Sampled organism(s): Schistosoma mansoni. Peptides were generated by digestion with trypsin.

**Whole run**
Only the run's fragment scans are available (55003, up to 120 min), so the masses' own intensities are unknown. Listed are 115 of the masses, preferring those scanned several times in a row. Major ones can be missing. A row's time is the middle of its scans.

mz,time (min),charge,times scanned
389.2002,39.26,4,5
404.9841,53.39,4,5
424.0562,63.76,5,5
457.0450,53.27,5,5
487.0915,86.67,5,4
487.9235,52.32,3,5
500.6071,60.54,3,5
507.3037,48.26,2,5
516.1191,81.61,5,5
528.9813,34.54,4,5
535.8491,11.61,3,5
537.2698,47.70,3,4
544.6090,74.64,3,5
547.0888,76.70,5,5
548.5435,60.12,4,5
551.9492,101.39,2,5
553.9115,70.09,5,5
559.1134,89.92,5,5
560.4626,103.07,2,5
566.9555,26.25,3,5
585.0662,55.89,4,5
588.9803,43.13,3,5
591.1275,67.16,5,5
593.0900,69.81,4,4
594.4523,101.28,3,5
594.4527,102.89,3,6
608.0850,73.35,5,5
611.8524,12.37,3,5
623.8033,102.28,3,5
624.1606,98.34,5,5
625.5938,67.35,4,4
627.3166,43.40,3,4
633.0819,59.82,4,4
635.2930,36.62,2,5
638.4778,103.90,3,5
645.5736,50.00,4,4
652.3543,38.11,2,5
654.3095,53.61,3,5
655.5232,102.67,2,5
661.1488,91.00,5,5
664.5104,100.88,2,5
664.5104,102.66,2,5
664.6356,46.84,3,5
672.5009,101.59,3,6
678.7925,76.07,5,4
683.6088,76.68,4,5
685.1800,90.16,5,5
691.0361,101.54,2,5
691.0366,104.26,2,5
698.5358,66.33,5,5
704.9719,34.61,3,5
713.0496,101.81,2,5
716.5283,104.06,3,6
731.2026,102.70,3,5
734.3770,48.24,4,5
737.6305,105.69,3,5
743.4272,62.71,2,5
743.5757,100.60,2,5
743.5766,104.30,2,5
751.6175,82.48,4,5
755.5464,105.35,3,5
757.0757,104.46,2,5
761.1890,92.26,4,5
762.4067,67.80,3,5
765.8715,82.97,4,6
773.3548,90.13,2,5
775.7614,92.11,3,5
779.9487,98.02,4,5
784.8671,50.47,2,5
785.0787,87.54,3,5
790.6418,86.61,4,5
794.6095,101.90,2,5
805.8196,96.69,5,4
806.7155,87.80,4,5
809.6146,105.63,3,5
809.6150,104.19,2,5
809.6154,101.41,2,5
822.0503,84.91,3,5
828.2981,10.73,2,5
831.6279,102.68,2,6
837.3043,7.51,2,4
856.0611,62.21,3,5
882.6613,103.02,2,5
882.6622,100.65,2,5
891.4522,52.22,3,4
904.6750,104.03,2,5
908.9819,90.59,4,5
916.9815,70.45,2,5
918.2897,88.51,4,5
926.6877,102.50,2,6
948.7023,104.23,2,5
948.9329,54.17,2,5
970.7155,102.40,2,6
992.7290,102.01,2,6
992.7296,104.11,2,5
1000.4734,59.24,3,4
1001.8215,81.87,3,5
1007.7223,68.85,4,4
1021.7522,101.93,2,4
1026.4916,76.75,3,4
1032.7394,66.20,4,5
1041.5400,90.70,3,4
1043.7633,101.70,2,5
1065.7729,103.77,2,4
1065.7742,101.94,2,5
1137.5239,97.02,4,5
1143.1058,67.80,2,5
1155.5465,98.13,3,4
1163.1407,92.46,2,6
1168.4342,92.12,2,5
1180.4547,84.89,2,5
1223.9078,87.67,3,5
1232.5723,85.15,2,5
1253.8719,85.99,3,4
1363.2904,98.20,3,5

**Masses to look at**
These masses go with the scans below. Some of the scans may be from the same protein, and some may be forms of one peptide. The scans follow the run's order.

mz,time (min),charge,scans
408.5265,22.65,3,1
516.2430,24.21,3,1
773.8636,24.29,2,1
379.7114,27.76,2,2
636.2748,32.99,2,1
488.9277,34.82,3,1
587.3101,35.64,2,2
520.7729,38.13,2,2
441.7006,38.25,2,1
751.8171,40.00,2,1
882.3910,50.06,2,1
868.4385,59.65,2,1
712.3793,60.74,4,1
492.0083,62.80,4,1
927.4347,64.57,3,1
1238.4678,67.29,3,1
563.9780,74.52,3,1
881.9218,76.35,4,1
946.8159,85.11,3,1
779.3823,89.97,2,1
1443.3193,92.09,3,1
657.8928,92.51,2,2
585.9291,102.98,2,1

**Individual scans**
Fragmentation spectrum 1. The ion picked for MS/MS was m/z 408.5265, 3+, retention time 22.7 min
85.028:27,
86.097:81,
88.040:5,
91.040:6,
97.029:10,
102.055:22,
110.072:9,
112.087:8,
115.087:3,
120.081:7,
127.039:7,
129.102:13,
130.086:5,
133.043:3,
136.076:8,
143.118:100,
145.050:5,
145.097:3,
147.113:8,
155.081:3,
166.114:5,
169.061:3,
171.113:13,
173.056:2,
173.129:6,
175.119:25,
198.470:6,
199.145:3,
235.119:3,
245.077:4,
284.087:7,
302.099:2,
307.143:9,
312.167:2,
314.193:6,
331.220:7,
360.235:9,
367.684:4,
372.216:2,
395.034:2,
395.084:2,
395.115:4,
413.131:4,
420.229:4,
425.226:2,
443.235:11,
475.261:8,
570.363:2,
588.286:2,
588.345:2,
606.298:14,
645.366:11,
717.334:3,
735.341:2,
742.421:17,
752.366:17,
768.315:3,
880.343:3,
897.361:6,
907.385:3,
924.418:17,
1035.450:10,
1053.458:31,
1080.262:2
Peak identities:
| m/z | ion |
|---|---|
| 175.119 | y1 |
| 331.220 | y2 |
| 166.114 | y2++ |
| 312.167 | y4++ |
| 752.366 | y5 |
| 924.418 | y7 |
| 1053.458 | y8 |
| 171.113 | b2 |
| 314.193 | y2-NH3 |
| 443.235 | y3-NH3 |
| 606.298 | y4-NH3 |
| 735.341 | y5-NH3 |
| 367.684 | y5-H2O++ |
| 907.385 | y7-NH3 |
| 1035.450 | y8-H2O |
| 143.118 | a2 |
| 173.056 | internal-GD |
| 245.077 | internal-DE |
| 284.087 | internal-EGD-H2O |
| 302.099 | internal-EGD |
| 86.097 | L/I immonium |
| 88.040 | D immonium |
| 102.055 | E immonium |
| 112.087 | R-NH3 immonium |
| 136.076 | Y immonium |
Sequences that fit: {"GIEGDEYERR": "confident"}

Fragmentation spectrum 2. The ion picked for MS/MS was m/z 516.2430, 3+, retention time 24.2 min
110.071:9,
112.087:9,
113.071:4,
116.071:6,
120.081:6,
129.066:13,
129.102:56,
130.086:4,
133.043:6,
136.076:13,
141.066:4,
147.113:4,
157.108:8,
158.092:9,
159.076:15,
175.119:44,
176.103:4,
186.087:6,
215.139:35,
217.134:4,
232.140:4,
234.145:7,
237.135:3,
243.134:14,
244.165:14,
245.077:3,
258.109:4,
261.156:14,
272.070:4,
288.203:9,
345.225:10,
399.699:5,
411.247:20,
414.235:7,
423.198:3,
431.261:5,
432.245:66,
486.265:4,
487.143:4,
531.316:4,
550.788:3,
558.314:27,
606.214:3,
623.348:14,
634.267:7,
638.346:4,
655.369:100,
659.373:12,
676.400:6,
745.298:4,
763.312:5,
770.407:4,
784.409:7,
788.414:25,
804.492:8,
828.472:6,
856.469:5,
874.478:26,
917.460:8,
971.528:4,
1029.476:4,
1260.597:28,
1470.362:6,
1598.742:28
Peak identities:
| m/z | ion |
|---|---|
| 175.119 | y1 |
| 232.140 | y2 |
| 345.225 | y3 |
| 971.528 | y8 |
| 486.265 | y8++ |
| 550.788 | y9++ |
| 1260.597 | y10 |
| 159.076 | b2 |
| 157.108 | y1-H2O |
| 158.092 | y1-NH3 |
| 141.066 | b2-H2O |
| 112.087 | R-NH3 immonium |
| 133.043 | C(cam) immonium |
Sequences that fit: {"TGQC[Carbamidomethyl]EC[Carbamidomethyl]RPNVIGR": "probable"}
Probable second peptide in the scan: SKTSDDEEPFVHR (3+, m/z 516.24): y3 411.247, y4 558.314, b6 634.267, y5 655.369, b7 763.312, y6 784.409

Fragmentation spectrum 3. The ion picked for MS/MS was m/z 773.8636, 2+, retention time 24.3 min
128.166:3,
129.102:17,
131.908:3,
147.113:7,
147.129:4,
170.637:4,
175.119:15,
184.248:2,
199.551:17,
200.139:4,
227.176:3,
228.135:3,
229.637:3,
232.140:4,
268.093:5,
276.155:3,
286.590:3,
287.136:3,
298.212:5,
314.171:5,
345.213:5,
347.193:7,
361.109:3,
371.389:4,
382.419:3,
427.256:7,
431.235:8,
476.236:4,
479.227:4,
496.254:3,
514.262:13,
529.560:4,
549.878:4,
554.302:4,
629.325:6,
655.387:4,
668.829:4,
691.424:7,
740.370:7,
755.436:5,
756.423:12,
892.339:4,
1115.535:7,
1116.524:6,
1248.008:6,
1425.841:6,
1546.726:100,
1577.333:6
Peak identities:
| m/z | ion |
|---|---|
| 175.119 | y1 |
| 232.140 | y2 |
| 655.387 | y6 |
| 287.136 | b3 |
| 892.339 | b7 |
| 1546.726 | parent |
Sequences that fit: {"TGQC[Carbamidomethyl]EC[Carbamidomethyl]RPNVIGR": "probable"}

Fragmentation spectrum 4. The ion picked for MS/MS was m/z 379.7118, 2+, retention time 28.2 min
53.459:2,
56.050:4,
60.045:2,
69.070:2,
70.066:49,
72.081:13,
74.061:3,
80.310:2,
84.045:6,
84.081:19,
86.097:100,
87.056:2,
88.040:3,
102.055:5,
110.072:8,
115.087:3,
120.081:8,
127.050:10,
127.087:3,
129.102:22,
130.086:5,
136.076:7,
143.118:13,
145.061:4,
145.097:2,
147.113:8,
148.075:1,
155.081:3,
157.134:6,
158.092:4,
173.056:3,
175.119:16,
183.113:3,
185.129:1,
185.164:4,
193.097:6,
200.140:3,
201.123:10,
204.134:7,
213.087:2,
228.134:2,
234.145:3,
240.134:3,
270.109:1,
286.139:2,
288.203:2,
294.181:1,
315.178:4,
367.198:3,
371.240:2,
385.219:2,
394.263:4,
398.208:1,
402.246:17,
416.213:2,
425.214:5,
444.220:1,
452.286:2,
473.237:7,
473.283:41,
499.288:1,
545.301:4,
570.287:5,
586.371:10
Peak identities:
| m/z | ion |
|---|---|
| 175.119 | y1 |
| 288.203 | y2 |
| 402.246 | y3 |
| 473.283 | y4 |
| 586.371 | y5 |
| 173.056 | b2 |
| 286.139 | b3 |
| 158.092 | y1-NH3 |
| 385.219 | y3-NH3 |
| 145.061 | a2 |
| 86.097 | L/I immonium |
| 87.056 | N immonium |
| 88.040 | D immonium |
Sequences that fit: {"GDLANIR": "confident"}

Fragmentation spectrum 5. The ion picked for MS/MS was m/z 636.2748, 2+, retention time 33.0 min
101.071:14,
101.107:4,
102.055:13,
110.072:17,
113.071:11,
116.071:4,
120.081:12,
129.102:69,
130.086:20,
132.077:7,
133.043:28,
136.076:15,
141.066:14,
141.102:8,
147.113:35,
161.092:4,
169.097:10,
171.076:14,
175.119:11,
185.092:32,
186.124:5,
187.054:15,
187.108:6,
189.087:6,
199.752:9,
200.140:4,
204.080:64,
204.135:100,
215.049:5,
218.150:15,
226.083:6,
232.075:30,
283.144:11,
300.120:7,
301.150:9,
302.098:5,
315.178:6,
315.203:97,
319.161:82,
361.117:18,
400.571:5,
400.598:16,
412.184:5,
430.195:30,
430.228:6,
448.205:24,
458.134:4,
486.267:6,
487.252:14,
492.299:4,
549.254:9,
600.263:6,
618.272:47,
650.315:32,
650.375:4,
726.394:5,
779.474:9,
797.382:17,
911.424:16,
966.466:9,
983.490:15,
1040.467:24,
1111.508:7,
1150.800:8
Peak identities:
| m/z | ion |
|---|---|
| 147.113 | y1 |
| 218.150 | y2 |
| 315.203 | y3 |
| 430.228 | y4 |
| 487.252 | y5 |
| 650.315 | y6 |
| 797.382 | y7 |
| 911.424 | y8 |
| 1040.467 | y9 |
| 1111.508 | y10 |
| 232.075 | b2 |
| 361.117 | b3 |
| 129.102 | y1-H2O |
| 130.086 | y1-NH3 |
| 200.140 | y2-H2O |
| 458.134 | b4-NH3 |
| 133.043 | a1 |
| 204.080 | a2 |
| 101.107 | K immonium |
| 102.055 | E immonium |
| 120.081 | F immonium |
| 136.076 | Y immonium |
Sequences that fit: {"C[Carbamidomethyl]AENFYGDPAK": "confident"}

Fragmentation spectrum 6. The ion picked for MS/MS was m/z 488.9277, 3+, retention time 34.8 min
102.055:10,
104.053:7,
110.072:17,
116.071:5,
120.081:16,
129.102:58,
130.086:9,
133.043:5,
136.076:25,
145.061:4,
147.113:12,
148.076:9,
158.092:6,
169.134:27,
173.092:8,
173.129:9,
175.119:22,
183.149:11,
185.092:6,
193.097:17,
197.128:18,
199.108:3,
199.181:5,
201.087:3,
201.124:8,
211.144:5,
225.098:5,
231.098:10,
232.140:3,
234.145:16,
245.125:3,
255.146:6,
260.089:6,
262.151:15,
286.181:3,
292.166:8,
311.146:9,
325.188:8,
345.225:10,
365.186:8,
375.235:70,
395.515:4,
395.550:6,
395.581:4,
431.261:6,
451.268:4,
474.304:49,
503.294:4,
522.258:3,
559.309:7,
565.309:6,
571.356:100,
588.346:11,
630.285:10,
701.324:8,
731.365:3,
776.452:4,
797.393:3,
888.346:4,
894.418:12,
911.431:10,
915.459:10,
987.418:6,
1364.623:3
Peak identities:
| m/z | ion |
|---|---|
| 175.119 | y1 |
| 262.151 | y2 |
| 375.235 | y3 |
| 474.304 | y4 |
| 571.356 | y5 |
| 286.181 | y5++ |
| 292.166 | b2 |
| 522.258 | b4 |
| 894.418 | b8 |
| 158.092 | y1-NH3 |
| 245.125 | y2-NH3 |
| 145.061 | internal-SG |
| 169.134 | internal-PV-CO |
| 173.129 | internal-LS-CO |
| 197.128 | internal-PV |
| 201.124 | internal-LS |
| 231.098 | internal-TE |
| 260.089 | internal-SGD |
| 102.055 | E immonium |
| 136.076 | Y immonium |
Sequences that fit: {"YKTELSGDPVISR": "confident"}

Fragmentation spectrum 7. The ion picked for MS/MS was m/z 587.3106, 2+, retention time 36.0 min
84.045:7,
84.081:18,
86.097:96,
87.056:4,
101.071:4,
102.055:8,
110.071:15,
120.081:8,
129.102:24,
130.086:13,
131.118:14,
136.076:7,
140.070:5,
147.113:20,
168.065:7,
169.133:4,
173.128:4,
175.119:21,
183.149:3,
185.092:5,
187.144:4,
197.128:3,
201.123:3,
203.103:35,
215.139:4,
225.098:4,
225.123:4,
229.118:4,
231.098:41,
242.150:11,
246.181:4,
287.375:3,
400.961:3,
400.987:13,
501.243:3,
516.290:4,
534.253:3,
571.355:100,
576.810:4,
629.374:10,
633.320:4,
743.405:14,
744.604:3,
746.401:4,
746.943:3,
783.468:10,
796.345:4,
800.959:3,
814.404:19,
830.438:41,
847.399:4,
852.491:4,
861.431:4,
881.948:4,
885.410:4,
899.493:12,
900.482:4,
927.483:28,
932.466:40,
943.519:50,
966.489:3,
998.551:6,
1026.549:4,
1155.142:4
Against scan 6, this peptide measures about 291.15 Da lighter. Shared peaks include scan 6's y1 and y5. Shifted by that mass: that scan's b4 to 231.098 (b2 here).
Peak identities:
| m/z | ion |
|---|---|
| 175.119 | y1 |
| 571.355 | y5 |
| 743.405 | y7 |
| 830.438 | y8 |
| 943.519 | y9 |
| 231.098 | b2 |
| 203.103 | a2 |
| 169.133 | internal-PV-CO |
| 173.128 | internal-LS-CO |
| 197.128 | internal-PV |
| 201.123 | internal-LS |
| 84.045 | E-H2O immonium |
| 86.097 | L/I immonium |
| 102.055 | E immonium |
Sequences that fit: {"TELSGDPVISR": "confident"}

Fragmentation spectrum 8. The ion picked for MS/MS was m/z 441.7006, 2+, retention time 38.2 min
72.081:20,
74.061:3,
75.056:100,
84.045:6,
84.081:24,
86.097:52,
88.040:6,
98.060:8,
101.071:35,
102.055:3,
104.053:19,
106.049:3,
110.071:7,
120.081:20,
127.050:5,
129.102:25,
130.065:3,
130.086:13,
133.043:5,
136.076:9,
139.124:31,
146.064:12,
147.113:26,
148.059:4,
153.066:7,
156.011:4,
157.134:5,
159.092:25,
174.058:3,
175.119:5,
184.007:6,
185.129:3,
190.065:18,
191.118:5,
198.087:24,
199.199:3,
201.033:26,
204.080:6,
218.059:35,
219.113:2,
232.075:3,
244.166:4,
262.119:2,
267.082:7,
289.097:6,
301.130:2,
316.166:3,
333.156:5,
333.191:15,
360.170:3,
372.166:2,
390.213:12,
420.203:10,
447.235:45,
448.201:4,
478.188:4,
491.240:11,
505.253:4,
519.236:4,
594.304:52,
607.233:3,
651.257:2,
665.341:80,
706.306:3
Peak identities:
| m/z | ion |
|---|---|
| 147.113 | y1 |
| 333.191 | y2 |
| 390.213 | y3 |
| 447.235 | y4 |
| 594.304 | y5 |
| 665.341 | y6 |
| 218.059 | b2 |
| 289.097 | b3 |
| 129.102 | y1-H2O |
| 130.086 | y1-NH3 |
| 316.166 | y2-NH3 |
| 190.065 | a2 |
| 262.119 | internal-FGG |
| 301.130 | internal-GGW |
| 333.156 | internal-AFGG |
| 448.201 | internal-FGGW |
| 84.081 | K-NH3 immonium |
| 120.081 | F immonium |
| 133.043 | C(cam) immonium |
| 159.092 | W immonium |
Sequences that fit: {"GC[Carbamidomethyl]AFGGWK": "confident"}

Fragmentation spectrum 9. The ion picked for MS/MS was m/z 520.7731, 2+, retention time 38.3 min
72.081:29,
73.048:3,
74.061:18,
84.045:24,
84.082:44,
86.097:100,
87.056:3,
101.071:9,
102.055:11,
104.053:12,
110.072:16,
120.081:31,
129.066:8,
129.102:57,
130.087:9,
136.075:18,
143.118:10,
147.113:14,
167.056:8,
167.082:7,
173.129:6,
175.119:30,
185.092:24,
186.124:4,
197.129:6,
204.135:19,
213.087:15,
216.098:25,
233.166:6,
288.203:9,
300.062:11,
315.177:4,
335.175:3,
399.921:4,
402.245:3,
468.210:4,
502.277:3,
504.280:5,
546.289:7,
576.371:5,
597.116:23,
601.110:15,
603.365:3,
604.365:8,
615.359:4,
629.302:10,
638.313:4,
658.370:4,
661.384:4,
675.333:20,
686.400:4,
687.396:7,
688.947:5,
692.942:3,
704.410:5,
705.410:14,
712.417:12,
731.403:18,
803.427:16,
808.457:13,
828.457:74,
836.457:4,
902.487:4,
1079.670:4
Peak identities:
| m/z | ion |
|---|---|
| 175.119 | y1 |
| 504.280 | y4 |
| 731.403 | y7 |
| 828.457 | y8 |
| 213.087 | b2 |
| 185.092 | a2 |
| 74.061 | T immonium |
| 86.097 | L/I immonium |
Sequences that fit: {"DPPGGLITDR": "probable"}

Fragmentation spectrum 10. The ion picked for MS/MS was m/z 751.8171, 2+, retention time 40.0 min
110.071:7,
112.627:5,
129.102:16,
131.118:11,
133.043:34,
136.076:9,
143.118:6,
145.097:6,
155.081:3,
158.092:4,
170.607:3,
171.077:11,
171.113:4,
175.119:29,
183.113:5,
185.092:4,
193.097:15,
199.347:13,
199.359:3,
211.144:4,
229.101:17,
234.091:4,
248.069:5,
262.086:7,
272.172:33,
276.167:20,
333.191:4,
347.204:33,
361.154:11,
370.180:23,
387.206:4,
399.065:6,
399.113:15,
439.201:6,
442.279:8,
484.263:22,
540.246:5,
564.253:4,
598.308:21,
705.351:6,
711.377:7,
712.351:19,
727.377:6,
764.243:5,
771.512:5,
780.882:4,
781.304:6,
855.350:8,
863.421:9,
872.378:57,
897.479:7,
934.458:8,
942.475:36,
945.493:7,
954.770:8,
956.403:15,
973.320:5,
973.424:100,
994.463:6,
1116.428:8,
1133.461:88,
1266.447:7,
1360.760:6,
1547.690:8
Peak identities: no ion series assigned
Sequences that fit: unknown

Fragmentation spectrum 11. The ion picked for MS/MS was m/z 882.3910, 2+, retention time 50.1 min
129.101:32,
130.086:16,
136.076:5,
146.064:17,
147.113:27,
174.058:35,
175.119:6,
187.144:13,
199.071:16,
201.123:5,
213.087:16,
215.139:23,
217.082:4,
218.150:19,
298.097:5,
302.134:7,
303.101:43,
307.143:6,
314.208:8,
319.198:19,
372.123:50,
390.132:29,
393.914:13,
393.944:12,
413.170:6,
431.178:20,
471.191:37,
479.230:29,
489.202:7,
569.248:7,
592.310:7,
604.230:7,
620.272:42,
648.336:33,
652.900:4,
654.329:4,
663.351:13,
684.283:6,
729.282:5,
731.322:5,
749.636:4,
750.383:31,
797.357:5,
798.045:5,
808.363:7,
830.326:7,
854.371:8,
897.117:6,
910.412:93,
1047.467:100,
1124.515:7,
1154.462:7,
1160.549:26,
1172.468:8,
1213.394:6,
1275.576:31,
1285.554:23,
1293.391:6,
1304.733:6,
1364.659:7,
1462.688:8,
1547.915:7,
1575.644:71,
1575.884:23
Peak identities:
| m/z | ion |
|---|---|
| 147.113 | y1 |
| 218.150 | y2 |
| 319.198 | y3 |
| 479.230 | y4 |
| 592.310 | y5 |
| 663.351 | y6 |
| 750.383 | y7 |
| 910.412 | y8 |
| 1047.467 | y9 |
| 1160.549 | y10 |
| 1275.576 | y11 |
| 174.058 | b1 |
| 303.101 | b2 |
| 390.132 | b3 |
| 489.202 | b4 |
| 604.230 | b5 |
| 854.371 | b7 |
| 1172.468 | b10 |
| 1285.554 | b11 |
| 129.101 | y1-H2O |
| 130.086 | y1-NH3 |
| 201.123 | y2-NH3 |
| 372.123 | b3-H2O |
| 471.191 | b4-H2O |
| 1154.462 | b10-H2O |
| 146.064 | a1 |
| 199.071 | internal-ES-H2O |
| 217.082 | internal-ES |
| 298.097 | internal-HC[Carbamidomethyl] |
| 302.134 | internal-SVD |
| 431.178 | internal-ESVD |
Sequences that fit: {"[Acetyl]-MESVDIHC[Carbamidomethyl]SALC[Carbamidomethyl]TAK": "confident"}

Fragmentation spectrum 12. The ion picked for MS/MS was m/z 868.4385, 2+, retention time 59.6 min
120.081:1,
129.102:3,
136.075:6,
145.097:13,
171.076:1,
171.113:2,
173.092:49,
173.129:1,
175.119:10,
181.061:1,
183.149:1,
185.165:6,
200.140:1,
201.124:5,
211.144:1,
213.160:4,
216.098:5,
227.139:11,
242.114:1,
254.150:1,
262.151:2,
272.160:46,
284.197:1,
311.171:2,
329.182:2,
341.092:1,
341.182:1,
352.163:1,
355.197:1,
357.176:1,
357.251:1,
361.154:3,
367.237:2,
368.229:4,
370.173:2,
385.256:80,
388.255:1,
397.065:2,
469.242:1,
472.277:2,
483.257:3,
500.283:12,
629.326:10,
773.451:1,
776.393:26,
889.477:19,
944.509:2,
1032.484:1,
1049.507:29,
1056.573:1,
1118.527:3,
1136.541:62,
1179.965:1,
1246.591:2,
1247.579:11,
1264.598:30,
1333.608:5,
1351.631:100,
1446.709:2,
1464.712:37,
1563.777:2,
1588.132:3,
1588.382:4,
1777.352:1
Peak identities:
| m/z | ion |
|---|---|
| 175.119 | y1 |
| 385.256 | y3 |
| 500.283 | y4 |
| 629.326 | y5 |
| 776.393 | y6 |
| 889.477 | y7 |
| 1049.507 | y8 |
| 1136.541 | y9 |
| 1264.598 | y10 |
| 1464.712 | y12 |
| 1563.777 | y13 |
| 173.092 | b2 |
| 272.160 | b3 |
| 472.277 | b5 |
| 1351.631 | b12 |
| 368.229 | y3-NH3 |
| 483.257 | y4-NH3 |
| 1032.484 | y8-NH3 |
| 1118.527 | y9-H2O |
| 1246.591 | y10-H2O |
| 1247.579 | y10-NH3 |
| 1446.709 | y12-H2O |
| 254.150 | b3-H2O |
| 367.237 | b4-H2O |
| 1333.608 | b12-H2O |
| 145.097 | a2 |
| 171.113 | internal-AV |
| 173.129 | internal-LS-CO |
| 183.149 | internal-PI-CO |
| 185.165 | internal-VL-CO |
| 201.124 | internal-LS |
| 211.144 | internal-PI |
| 213.160 | internal-VL |
| 216.098 | internal-SQ |
| 284.197 | internal-AVL |
| 311.171 | internal-LSQ-H2O |
| 329.182 | internal-LSQ |
| 361.154 | internal-SC[Carbamidomethyl]L |
| 120.081 | F immonium |
Sequences that fit: {"TAVLSQSC[Carbamidomethyl]LFEDPIR": "confident"}

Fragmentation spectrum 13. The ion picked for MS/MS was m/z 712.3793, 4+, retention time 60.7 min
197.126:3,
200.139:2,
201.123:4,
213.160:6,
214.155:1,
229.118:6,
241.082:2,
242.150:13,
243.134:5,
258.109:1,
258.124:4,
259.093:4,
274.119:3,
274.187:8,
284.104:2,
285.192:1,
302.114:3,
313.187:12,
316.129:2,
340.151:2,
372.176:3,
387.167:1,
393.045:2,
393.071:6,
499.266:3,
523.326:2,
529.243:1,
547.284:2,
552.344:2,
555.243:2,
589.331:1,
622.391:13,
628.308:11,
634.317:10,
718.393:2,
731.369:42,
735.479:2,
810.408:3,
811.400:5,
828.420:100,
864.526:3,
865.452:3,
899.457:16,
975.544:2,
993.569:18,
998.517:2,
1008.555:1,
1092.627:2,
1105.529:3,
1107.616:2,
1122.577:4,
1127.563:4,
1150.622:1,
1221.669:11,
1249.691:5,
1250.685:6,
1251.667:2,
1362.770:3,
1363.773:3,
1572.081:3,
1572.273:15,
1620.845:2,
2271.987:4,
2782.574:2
Peak identities:
| m/z | ion |
|---|---|
| 274.187 | y2 |
| 547.284 | y5 |
| 634.317 | y6 |
| 731.369 | y7 |
| 828.420 | y8 |
| 899.457 | y9 |
| 998.517 | y10 |
| 1127.563 | y11 |
| 242.150 | b3 |
| 313.187 | b4 |
| 499.266 | b5 |
| 628.308 | b6 |
| 1150.622 | b11 |
| 1249.691 | b12 |
| 1362.770 | b13 |
| 1620.845 | b15 |
| 810.408 | y8-H2O |
| 811.400 | y8-NH3 |
| 214.155 | a3 |
| 285.192 | a4 |
| 201.123 | internal-EV-CO |
| 213.160 | internal-LV |
| 229.118 | internal-EV |
| 241.082 | internal-EE-H2O |
| 243.134 | internal-IE |
| 258.124 | internal-AW |
| 259.093 | internal-EE |
| 316.129 | internal-WE |
| 372.176 | internal-IEE |
| 387.167 | internal-AWE |
| 523.326 | internal-PSKPL |
| 555.243 | internal-PPSSGE |
| 622.391 | internal-PSKPLV |
| 1250.685 | b12 isotope |
| 1363.773 | b13 isotope |
Sequences that fit: {"AAVAWEPSKPLVIEEVEVAPPSSGEVR": "confident"}

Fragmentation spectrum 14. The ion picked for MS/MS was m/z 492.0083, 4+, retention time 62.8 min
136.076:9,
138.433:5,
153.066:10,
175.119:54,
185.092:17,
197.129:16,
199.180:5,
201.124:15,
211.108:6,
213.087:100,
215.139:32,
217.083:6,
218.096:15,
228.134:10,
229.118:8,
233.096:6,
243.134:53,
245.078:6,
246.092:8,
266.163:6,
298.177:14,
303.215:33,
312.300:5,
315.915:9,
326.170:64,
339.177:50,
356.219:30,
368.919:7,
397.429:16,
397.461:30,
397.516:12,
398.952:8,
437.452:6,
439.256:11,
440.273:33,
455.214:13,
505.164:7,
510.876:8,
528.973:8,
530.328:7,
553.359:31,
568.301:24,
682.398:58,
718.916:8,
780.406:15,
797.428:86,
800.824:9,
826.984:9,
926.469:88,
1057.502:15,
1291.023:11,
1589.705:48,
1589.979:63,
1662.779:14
Peak identities:
| m/z | ion |
|---|---|
| 175.119 | y1 |
| 303.215 | y2 |
| 440.273 | y3 |
| 553.359 | y4 |
| 682.398 | y5 |
| 228.134 | y5+++ |
| 797.428 | y6 |
| 926.469 | y7 |
| 1057.502 | y8 |
| 243.134 | b2 |
| 356.219 | b3 |
| 568.301 | b5 |
| 780.406 | y6-NH3 |
| 215.139 | a2 |
| 185.092 | internal-PD-CO |
| 201.124 | internal-DI-CO |
| 213.087 | internal-PD |
| 217.083 | internal-ED-CO |
| 218.096 | internal-NM-CO |
| 229.118 | internal-DI |
| 245.078 | internal-ED |
| 246.092 | internal-NM |
| 266.163 | internal-HK |
| 326.170 | internal-IPD |
| 439.256 | internal-LIPD |
| 505.164 | internal-MEDE |
Sequences that fit: {"ELIPDILNMEDELHKR": "confident"}

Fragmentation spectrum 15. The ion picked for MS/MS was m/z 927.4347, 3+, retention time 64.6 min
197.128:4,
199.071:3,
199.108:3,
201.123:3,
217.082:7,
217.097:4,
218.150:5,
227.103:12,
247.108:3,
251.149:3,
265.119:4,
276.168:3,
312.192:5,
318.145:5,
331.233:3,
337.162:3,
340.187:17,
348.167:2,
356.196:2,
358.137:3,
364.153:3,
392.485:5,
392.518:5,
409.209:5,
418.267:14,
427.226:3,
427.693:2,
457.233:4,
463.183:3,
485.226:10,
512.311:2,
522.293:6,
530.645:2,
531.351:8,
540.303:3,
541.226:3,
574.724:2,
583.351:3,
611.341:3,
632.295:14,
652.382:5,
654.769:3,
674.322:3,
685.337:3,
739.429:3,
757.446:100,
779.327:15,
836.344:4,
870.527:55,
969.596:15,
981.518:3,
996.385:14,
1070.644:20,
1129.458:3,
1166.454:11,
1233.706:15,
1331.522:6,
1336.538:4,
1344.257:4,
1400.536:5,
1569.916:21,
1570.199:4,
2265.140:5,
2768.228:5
Peak identities:
| m/z | ion |
|---|---|
| 218.150 | y2 |
| 331.233 | y3 |
| 418.267 | y4 |
| 531.351 | y5 |
| 757.446 | y7 |
| 870.527 | y8 |
| 969.596 | y9 |
| 1070.644 | y10 |
| 1233.706 | y11 |
| 348.167 | b3 |
| 485.226 | b4 |
| 632.295 | b5 |
| 779.327 | b6 |
| 836.344 | b7 |
| 996.385 | b8 |
| 1331.522 | b11 |
| 201.123 | y2-NH3 |
| 739.429 | y7-H2O |
| 1166.454 | b10-H2O |
| 1400.536 | b12-H2O |
| 457.233 | a4 |
| 199.071 | internal-SE-H2O |
| 199.108 | internal-PE-CO |
| 217.082 | internal-SE |
| 227.103 | internal-PE |
| 247.108 | internal-YT-H2O |
| 265.119 | internal-YT |
| 340.187 | internal-LPE |
| 540.303 | internal-PEISL |
| 611.341 | internal-PEISLA |
Sequences that fit: {"[Gln->pyro-Glu]-QVHHFM[Oxidation]GC[Carbamidomethyl]STFSEYTVLPEISLAK": "probable"}

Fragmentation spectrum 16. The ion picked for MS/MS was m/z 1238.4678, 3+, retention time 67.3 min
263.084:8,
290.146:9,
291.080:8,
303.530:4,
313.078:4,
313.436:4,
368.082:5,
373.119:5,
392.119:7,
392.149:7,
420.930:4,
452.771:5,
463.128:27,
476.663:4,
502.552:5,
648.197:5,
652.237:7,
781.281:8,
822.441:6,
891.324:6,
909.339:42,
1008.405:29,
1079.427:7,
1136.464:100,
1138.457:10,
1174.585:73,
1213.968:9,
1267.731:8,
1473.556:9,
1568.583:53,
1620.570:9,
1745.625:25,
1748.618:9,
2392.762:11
Peak identities:
| m/z | ion |
|---|---|
| 290.146 | y2 |
| 652.237 | y5 |
| 781.281 | y6 |
| 909.339 | y7 |
| 1008.405 | y8 |
| 1136.464 | y10 |
| 291.080 | b2 |
| 463.128 | b4 |
| 891.324 | y7-H2O |
| 263.084 | a2 |
| 373.119 | internal-PC[Carbamidomethyl]D |
Sequences that fit: {"C[Pyro-carbamidomethyl]FDGFYGFHTGQGC[Carbamidomethyl]QPC[Carbamidomethyl]DC[Carbamidomethyl]NSVGAVQESC[Carbamidomethyl]DDR": "possible"}

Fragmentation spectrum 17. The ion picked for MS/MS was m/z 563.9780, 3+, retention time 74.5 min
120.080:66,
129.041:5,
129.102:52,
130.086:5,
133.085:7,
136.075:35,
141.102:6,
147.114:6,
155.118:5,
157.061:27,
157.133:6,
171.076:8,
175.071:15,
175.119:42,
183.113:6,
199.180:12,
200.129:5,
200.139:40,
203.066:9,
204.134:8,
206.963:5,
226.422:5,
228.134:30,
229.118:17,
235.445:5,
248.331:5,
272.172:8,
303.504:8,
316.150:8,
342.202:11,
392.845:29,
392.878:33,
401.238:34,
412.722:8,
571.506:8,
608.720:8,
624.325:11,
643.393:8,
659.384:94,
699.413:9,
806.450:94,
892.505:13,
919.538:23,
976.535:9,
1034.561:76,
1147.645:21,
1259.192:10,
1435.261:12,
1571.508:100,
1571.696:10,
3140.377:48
Peak identities:
| m/z | ion |
|---|---|
| 175.119 | y1 |
| 659.384 | y6 |
| 806.450 | y7 |
| 919.538 | y8 |
| 1034.561 | y9 |
| 1147.645 | y10 |
| 203.066 | b2 |
| 316.150 | b3 |
| 200.139 | y3-NH3++ |
| 175.071 | a2 |
| 228.134 | internal-LN |
| 229.118 | internal-DL |
| 342.202 | internal-ILD |
| 120.080 | F immonium |
Sequences that fit: {"SDLNILDLFGGELKR": "confident"}

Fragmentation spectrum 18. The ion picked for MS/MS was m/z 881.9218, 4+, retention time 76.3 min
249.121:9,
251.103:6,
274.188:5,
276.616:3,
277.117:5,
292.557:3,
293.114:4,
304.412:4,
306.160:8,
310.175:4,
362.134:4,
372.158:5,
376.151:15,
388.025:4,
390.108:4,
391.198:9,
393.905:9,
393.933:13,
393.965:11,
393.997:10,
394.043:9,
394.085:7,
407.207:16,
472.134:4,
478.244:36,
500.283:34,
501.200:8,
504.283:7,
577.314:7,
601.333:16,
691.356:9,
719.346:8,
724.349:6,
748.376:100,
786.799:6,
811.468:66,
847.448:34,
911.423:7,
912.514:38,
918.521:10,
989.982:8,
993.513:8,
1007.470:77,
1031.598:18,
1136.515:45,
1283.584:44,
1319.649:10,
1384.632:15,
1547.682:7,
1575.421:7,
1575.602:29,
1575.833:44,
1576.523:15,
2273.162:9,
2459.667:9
Peak identities:
| m/z | ion |
|---|---|
| 306.160 | y2 |
| 407.207 | y3 |
| 478.244 | y4 |
| 577.314 | y5 |
| 691.356 | y6 |
| 748.376 | y7 |
| 847.448 | y8 |
| 1007.470 | y9 |
| 1136.515 | y10 |
| 1283.584 | y11 |
| 1384.632 | y12 |
| 1547.682 | y13 |
| 918.521 | b8 |
| 1031.598 | b9 |
| 249.121 | internal-TF |
| 277.117 | internal-FE |
| 390.108 | internal-DGGC[Carbamidomethyl] |
Sequences that fit: {"HSKPIQQVIVEITDGGC[Carbamidomethyl]DYTFEC[Carbamidomethyl]VGNVATMR": "probable"}
Probable second peptide in the scan: QVYIPYDLMVTDYETPITPEVR (3+, m/z 881.44): y2 274.188, b3 391.198, y4 500.283, b4 504.283, b5 601.333, y7 811.468, y8 912.514, y11 1319.649

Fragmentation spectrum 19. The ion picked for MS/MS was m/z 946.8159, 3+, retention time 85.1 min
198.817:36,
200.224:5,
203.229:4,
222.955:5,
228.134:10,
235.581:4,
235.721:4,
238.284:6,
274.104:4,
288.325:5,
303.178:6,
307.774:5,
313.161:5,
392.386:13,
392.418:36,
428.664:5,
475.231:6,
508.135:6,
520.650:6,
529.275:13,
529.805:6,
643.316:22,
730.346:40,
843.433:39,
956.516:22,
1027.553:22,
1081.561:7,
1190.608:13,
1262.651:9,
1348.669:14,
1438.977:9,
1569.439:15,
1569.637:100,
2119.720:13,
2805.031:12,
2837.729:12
Peak identities:
| m/z | ion |
|---|---|
| 303.178 | y2 |
| 529.275 | y4 |
| 643.316 | y5 |
| 730.346 | y6 |
| 843.433 | y7 |
| 956.516 | y8 |
| 1027.553 | y9 |
| 1190.608 | y10 |
| 1348.669 | y12 |
| 313.161 | y5-H2O++ |
| 274.104 | internal-ASD |
Sequences that fit: {"ITSSASDAVAAFGQIASAYAILSNPEQR": "probable"}

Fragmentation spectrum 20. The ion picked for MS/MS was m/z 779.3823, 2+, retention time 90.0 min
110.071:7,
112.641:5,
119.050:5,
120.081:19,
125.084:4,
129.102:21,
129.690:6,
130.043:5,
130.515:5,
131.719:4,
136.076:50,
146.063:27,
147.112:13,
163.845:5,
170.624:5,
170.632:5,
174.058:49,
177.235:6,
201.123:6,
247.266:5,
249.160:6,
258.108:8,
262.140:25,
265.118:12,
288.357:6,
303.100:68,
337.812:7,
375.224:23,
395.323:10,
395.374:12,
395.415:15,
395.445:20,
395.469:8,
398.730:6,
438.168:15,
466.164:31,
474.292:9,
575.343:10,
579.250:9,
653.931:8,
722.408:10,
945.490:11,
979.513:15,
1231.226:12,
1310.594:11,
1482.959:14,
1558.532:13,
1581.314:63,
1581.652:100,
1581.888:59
Peak identities:
| m/z | ion |
|---|---|
| 147.112 | y1 |
| 262.140 | y2 |
| 375.224 | y3 |
| 474.292 | y4 |
| 575.343 | y5 |
| 722.408 | y6 |
| 979.513 | y8 |
| 174.058 | b1 |
| 303.100 | b2 |
| 466.164 | b3 |
| 579.250 | b4 |
| 129.102 | y1-H2O |
| 146.063 | a1 |
| 438.168 | a3 |
| 201.123 | internal-TV |
| 258.108 | internal-EQ |
| 120.081 | F immonium |
| 136.076 | Y immonium |
Sequences that fit: {"[Acetyl]-MEYLEQFTVIDK": "confident"}

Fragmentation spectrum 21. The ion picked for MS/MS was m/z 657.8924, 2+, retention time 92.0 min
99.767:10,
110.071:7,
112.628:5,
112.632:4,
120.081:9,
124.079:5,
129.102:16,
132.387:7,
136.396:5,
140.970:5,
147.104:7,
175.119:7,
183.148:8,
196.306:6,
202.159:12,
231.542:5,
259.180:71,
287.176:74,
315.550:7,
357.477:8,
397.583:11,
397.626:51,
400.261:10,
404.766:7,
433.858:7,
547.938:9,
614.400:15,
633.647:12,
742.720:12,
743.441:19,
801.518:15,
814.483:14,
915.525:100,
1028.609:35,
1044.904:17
Peak identities: no ion series assigned
Sequences that fit: no peptide assigned

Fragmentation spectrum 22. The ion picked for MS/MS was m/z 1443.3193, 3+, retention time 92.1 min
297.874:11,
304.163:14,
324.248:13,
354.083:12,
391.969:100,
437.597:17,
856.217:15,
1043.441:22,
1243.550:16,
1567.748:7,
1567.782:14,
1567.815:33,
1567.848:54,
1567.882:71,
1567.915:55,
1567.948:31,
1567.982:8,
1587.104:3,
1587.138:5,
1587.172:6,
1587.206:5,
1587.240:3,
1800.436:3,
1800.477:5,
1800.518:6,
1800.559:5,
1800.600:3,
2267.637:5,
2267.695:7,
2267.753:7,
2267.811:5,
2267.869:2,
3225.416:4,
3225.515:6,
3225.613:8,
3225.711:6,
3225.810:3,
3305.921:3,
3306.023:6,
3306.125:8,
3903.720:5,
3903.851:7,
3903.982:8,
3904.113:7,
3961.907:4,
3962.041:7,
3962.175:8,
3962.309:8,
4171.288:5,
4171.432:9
Peak identities: no ion series assigned
Sequences that fit: none found

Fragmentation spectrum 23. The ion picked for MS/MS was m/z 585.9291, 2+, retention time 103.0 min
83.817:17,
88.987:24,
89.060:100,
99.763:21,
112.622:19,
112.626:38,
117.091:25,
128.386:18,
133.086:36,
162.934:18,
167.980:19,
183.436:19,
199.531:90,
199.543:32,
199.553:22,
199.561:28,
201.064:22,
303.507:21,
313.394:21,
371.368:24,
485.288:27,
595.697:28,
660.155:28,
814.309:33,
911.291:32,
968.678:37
Peak identities: no ion series assigned
Sequences that fit: unidentified

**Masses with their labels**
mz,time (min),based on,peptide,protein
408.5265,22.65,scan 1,GIEGDEYERR,Putative laminin gamma-1 chain (A0A3Q0KS26)
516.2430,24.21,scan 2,TGQC[Carbamidomethyl]EC[Carbamidomethyl]RPNVIGR,Putative laminin gamma-1 chain (A0A3Q0KS26)
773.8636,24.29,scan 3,TGQC[Carbamidomethyl]EC[Carbamidomethyl]RPNVIGR,Putative laminin gamma-1 chain (A0A3Q0KS26)
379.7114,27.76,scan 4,GDLANIR,Dynactin subunit 5 (G4V9T4)
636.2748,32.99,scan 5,C[Carbamidomethyl]AENFYGDPAK,Putative laminin gamma-1 chain (A0A3Q0KS26)
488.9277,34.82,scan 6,YKTELSGDPVISR,"26S proteasome subunit S9, putative (A0A3Q0KGQ2)"
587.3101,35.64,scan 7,TELSGDPVISR,"26S proteasome subunit S9, putative (A0A3Q0KGQ2)"
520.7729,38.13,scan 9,DPPGGLITDR,Putative laminin gamma-1 chain (A0A3Q0KS26)
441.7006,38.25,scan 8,GC[Carbamidomethyl]AFGGWK,S-(hydroxymethyl)glutathione dehydrogenase (G4VR32)
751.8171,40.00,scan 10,unassigned,-
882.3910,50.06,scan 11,[Acetyl]-MESVDIHC[Carbamidomethyl]SALC[Carbamidomethyl]TAK,Metallophos domain-containing protein (G4VFG2)
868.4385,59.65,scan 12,TAVLSQSC[Carbamidomethyl]LFEDPIR,Putative proteasome inhibitor (G4VGG1)
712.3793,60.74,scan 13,AAVAWEPSKPLVIEEVEVAPPSSGEVR,S-(hydroxymethyl)glutathione dehydrogenase (G4VR32)
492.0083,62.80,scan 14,ELIPDILNMEDELHKR,Putative laminin gamma-1 chain (A0A3Q0KS26)
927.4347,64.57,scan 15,[Gln->pyro-Glu]-QVHHFM[Oxidation]GC[Carbamidomethyl]STFSEYTVLPEISLAK,S-(hydroxymethyl)glutathione dehydrogenase (G4VR32)
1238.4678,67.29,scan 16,C[Pyro-carbamidomethyl]FDGFYGFHTGQGC[Carbamidomethyl]QPC[Carbamidomethyl]DC[Carbamidomethyl]NSVGAVQESC[Carbamidomethyl]DDR (only a guess),"Putative laminin gamma-1 chain (A0A3Q0KS26), if the peptide is right"
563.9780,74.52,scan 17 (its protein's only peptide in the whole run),SDLNILDLFGGELKR,Dopey-related (A0A5K4EV74) (rests on one peptide)
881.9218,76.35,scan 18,HSKPIQQVIVEITDGGC[Carbamidomethyl]DYTFEC[Carbamidomethyl]VGNVATMR,S-(hydroxymethyl)glutathione dehydrogenase (G4VR32)
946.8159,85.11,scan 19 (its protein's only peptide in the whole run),ITSSASDAVAAFGQIASAYAILSNPEQR,"Putative dnaj (Hsp40) homolog, subfamily C, member (A0A3Q0KP87) (rests on one peptide)"
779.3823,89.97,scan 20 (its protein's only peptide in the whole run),[Acetyl]-MEYLEQFTVIDK,EF-hand domain-containing protein (A0A5K4F245) (rests on one peptide)
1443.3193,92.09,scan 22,unassigned,-
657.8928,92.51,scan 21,unassigned,-
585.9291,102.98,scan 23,unassigned,-

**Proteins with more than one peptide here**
- Scans 1, 2, 3, 5, 9 and 14: 5 peptides of Putative laminin gamma-1 chain (A0A3Q0KS26). These scans cover residues 615-624, 716-726, 869-881, 1316-1331 and 1544-1553 of its 1555 residues. Scan 16 may belong here too.
- Scans 6 and 7: 2 peptides of 26S proteasome subunit S9, putative (A0A3Q0KGQ2). These scans cover residues 302-314 of its 415 residues.
- Scans 8, 13, 15 and 18: 4 peptides of S-(hydroxymethyl)glutathione dehydrogenase (G4VR32). These scans cover residues 14-40, 140-163, 250-280 and 320-327 of its 381 residues.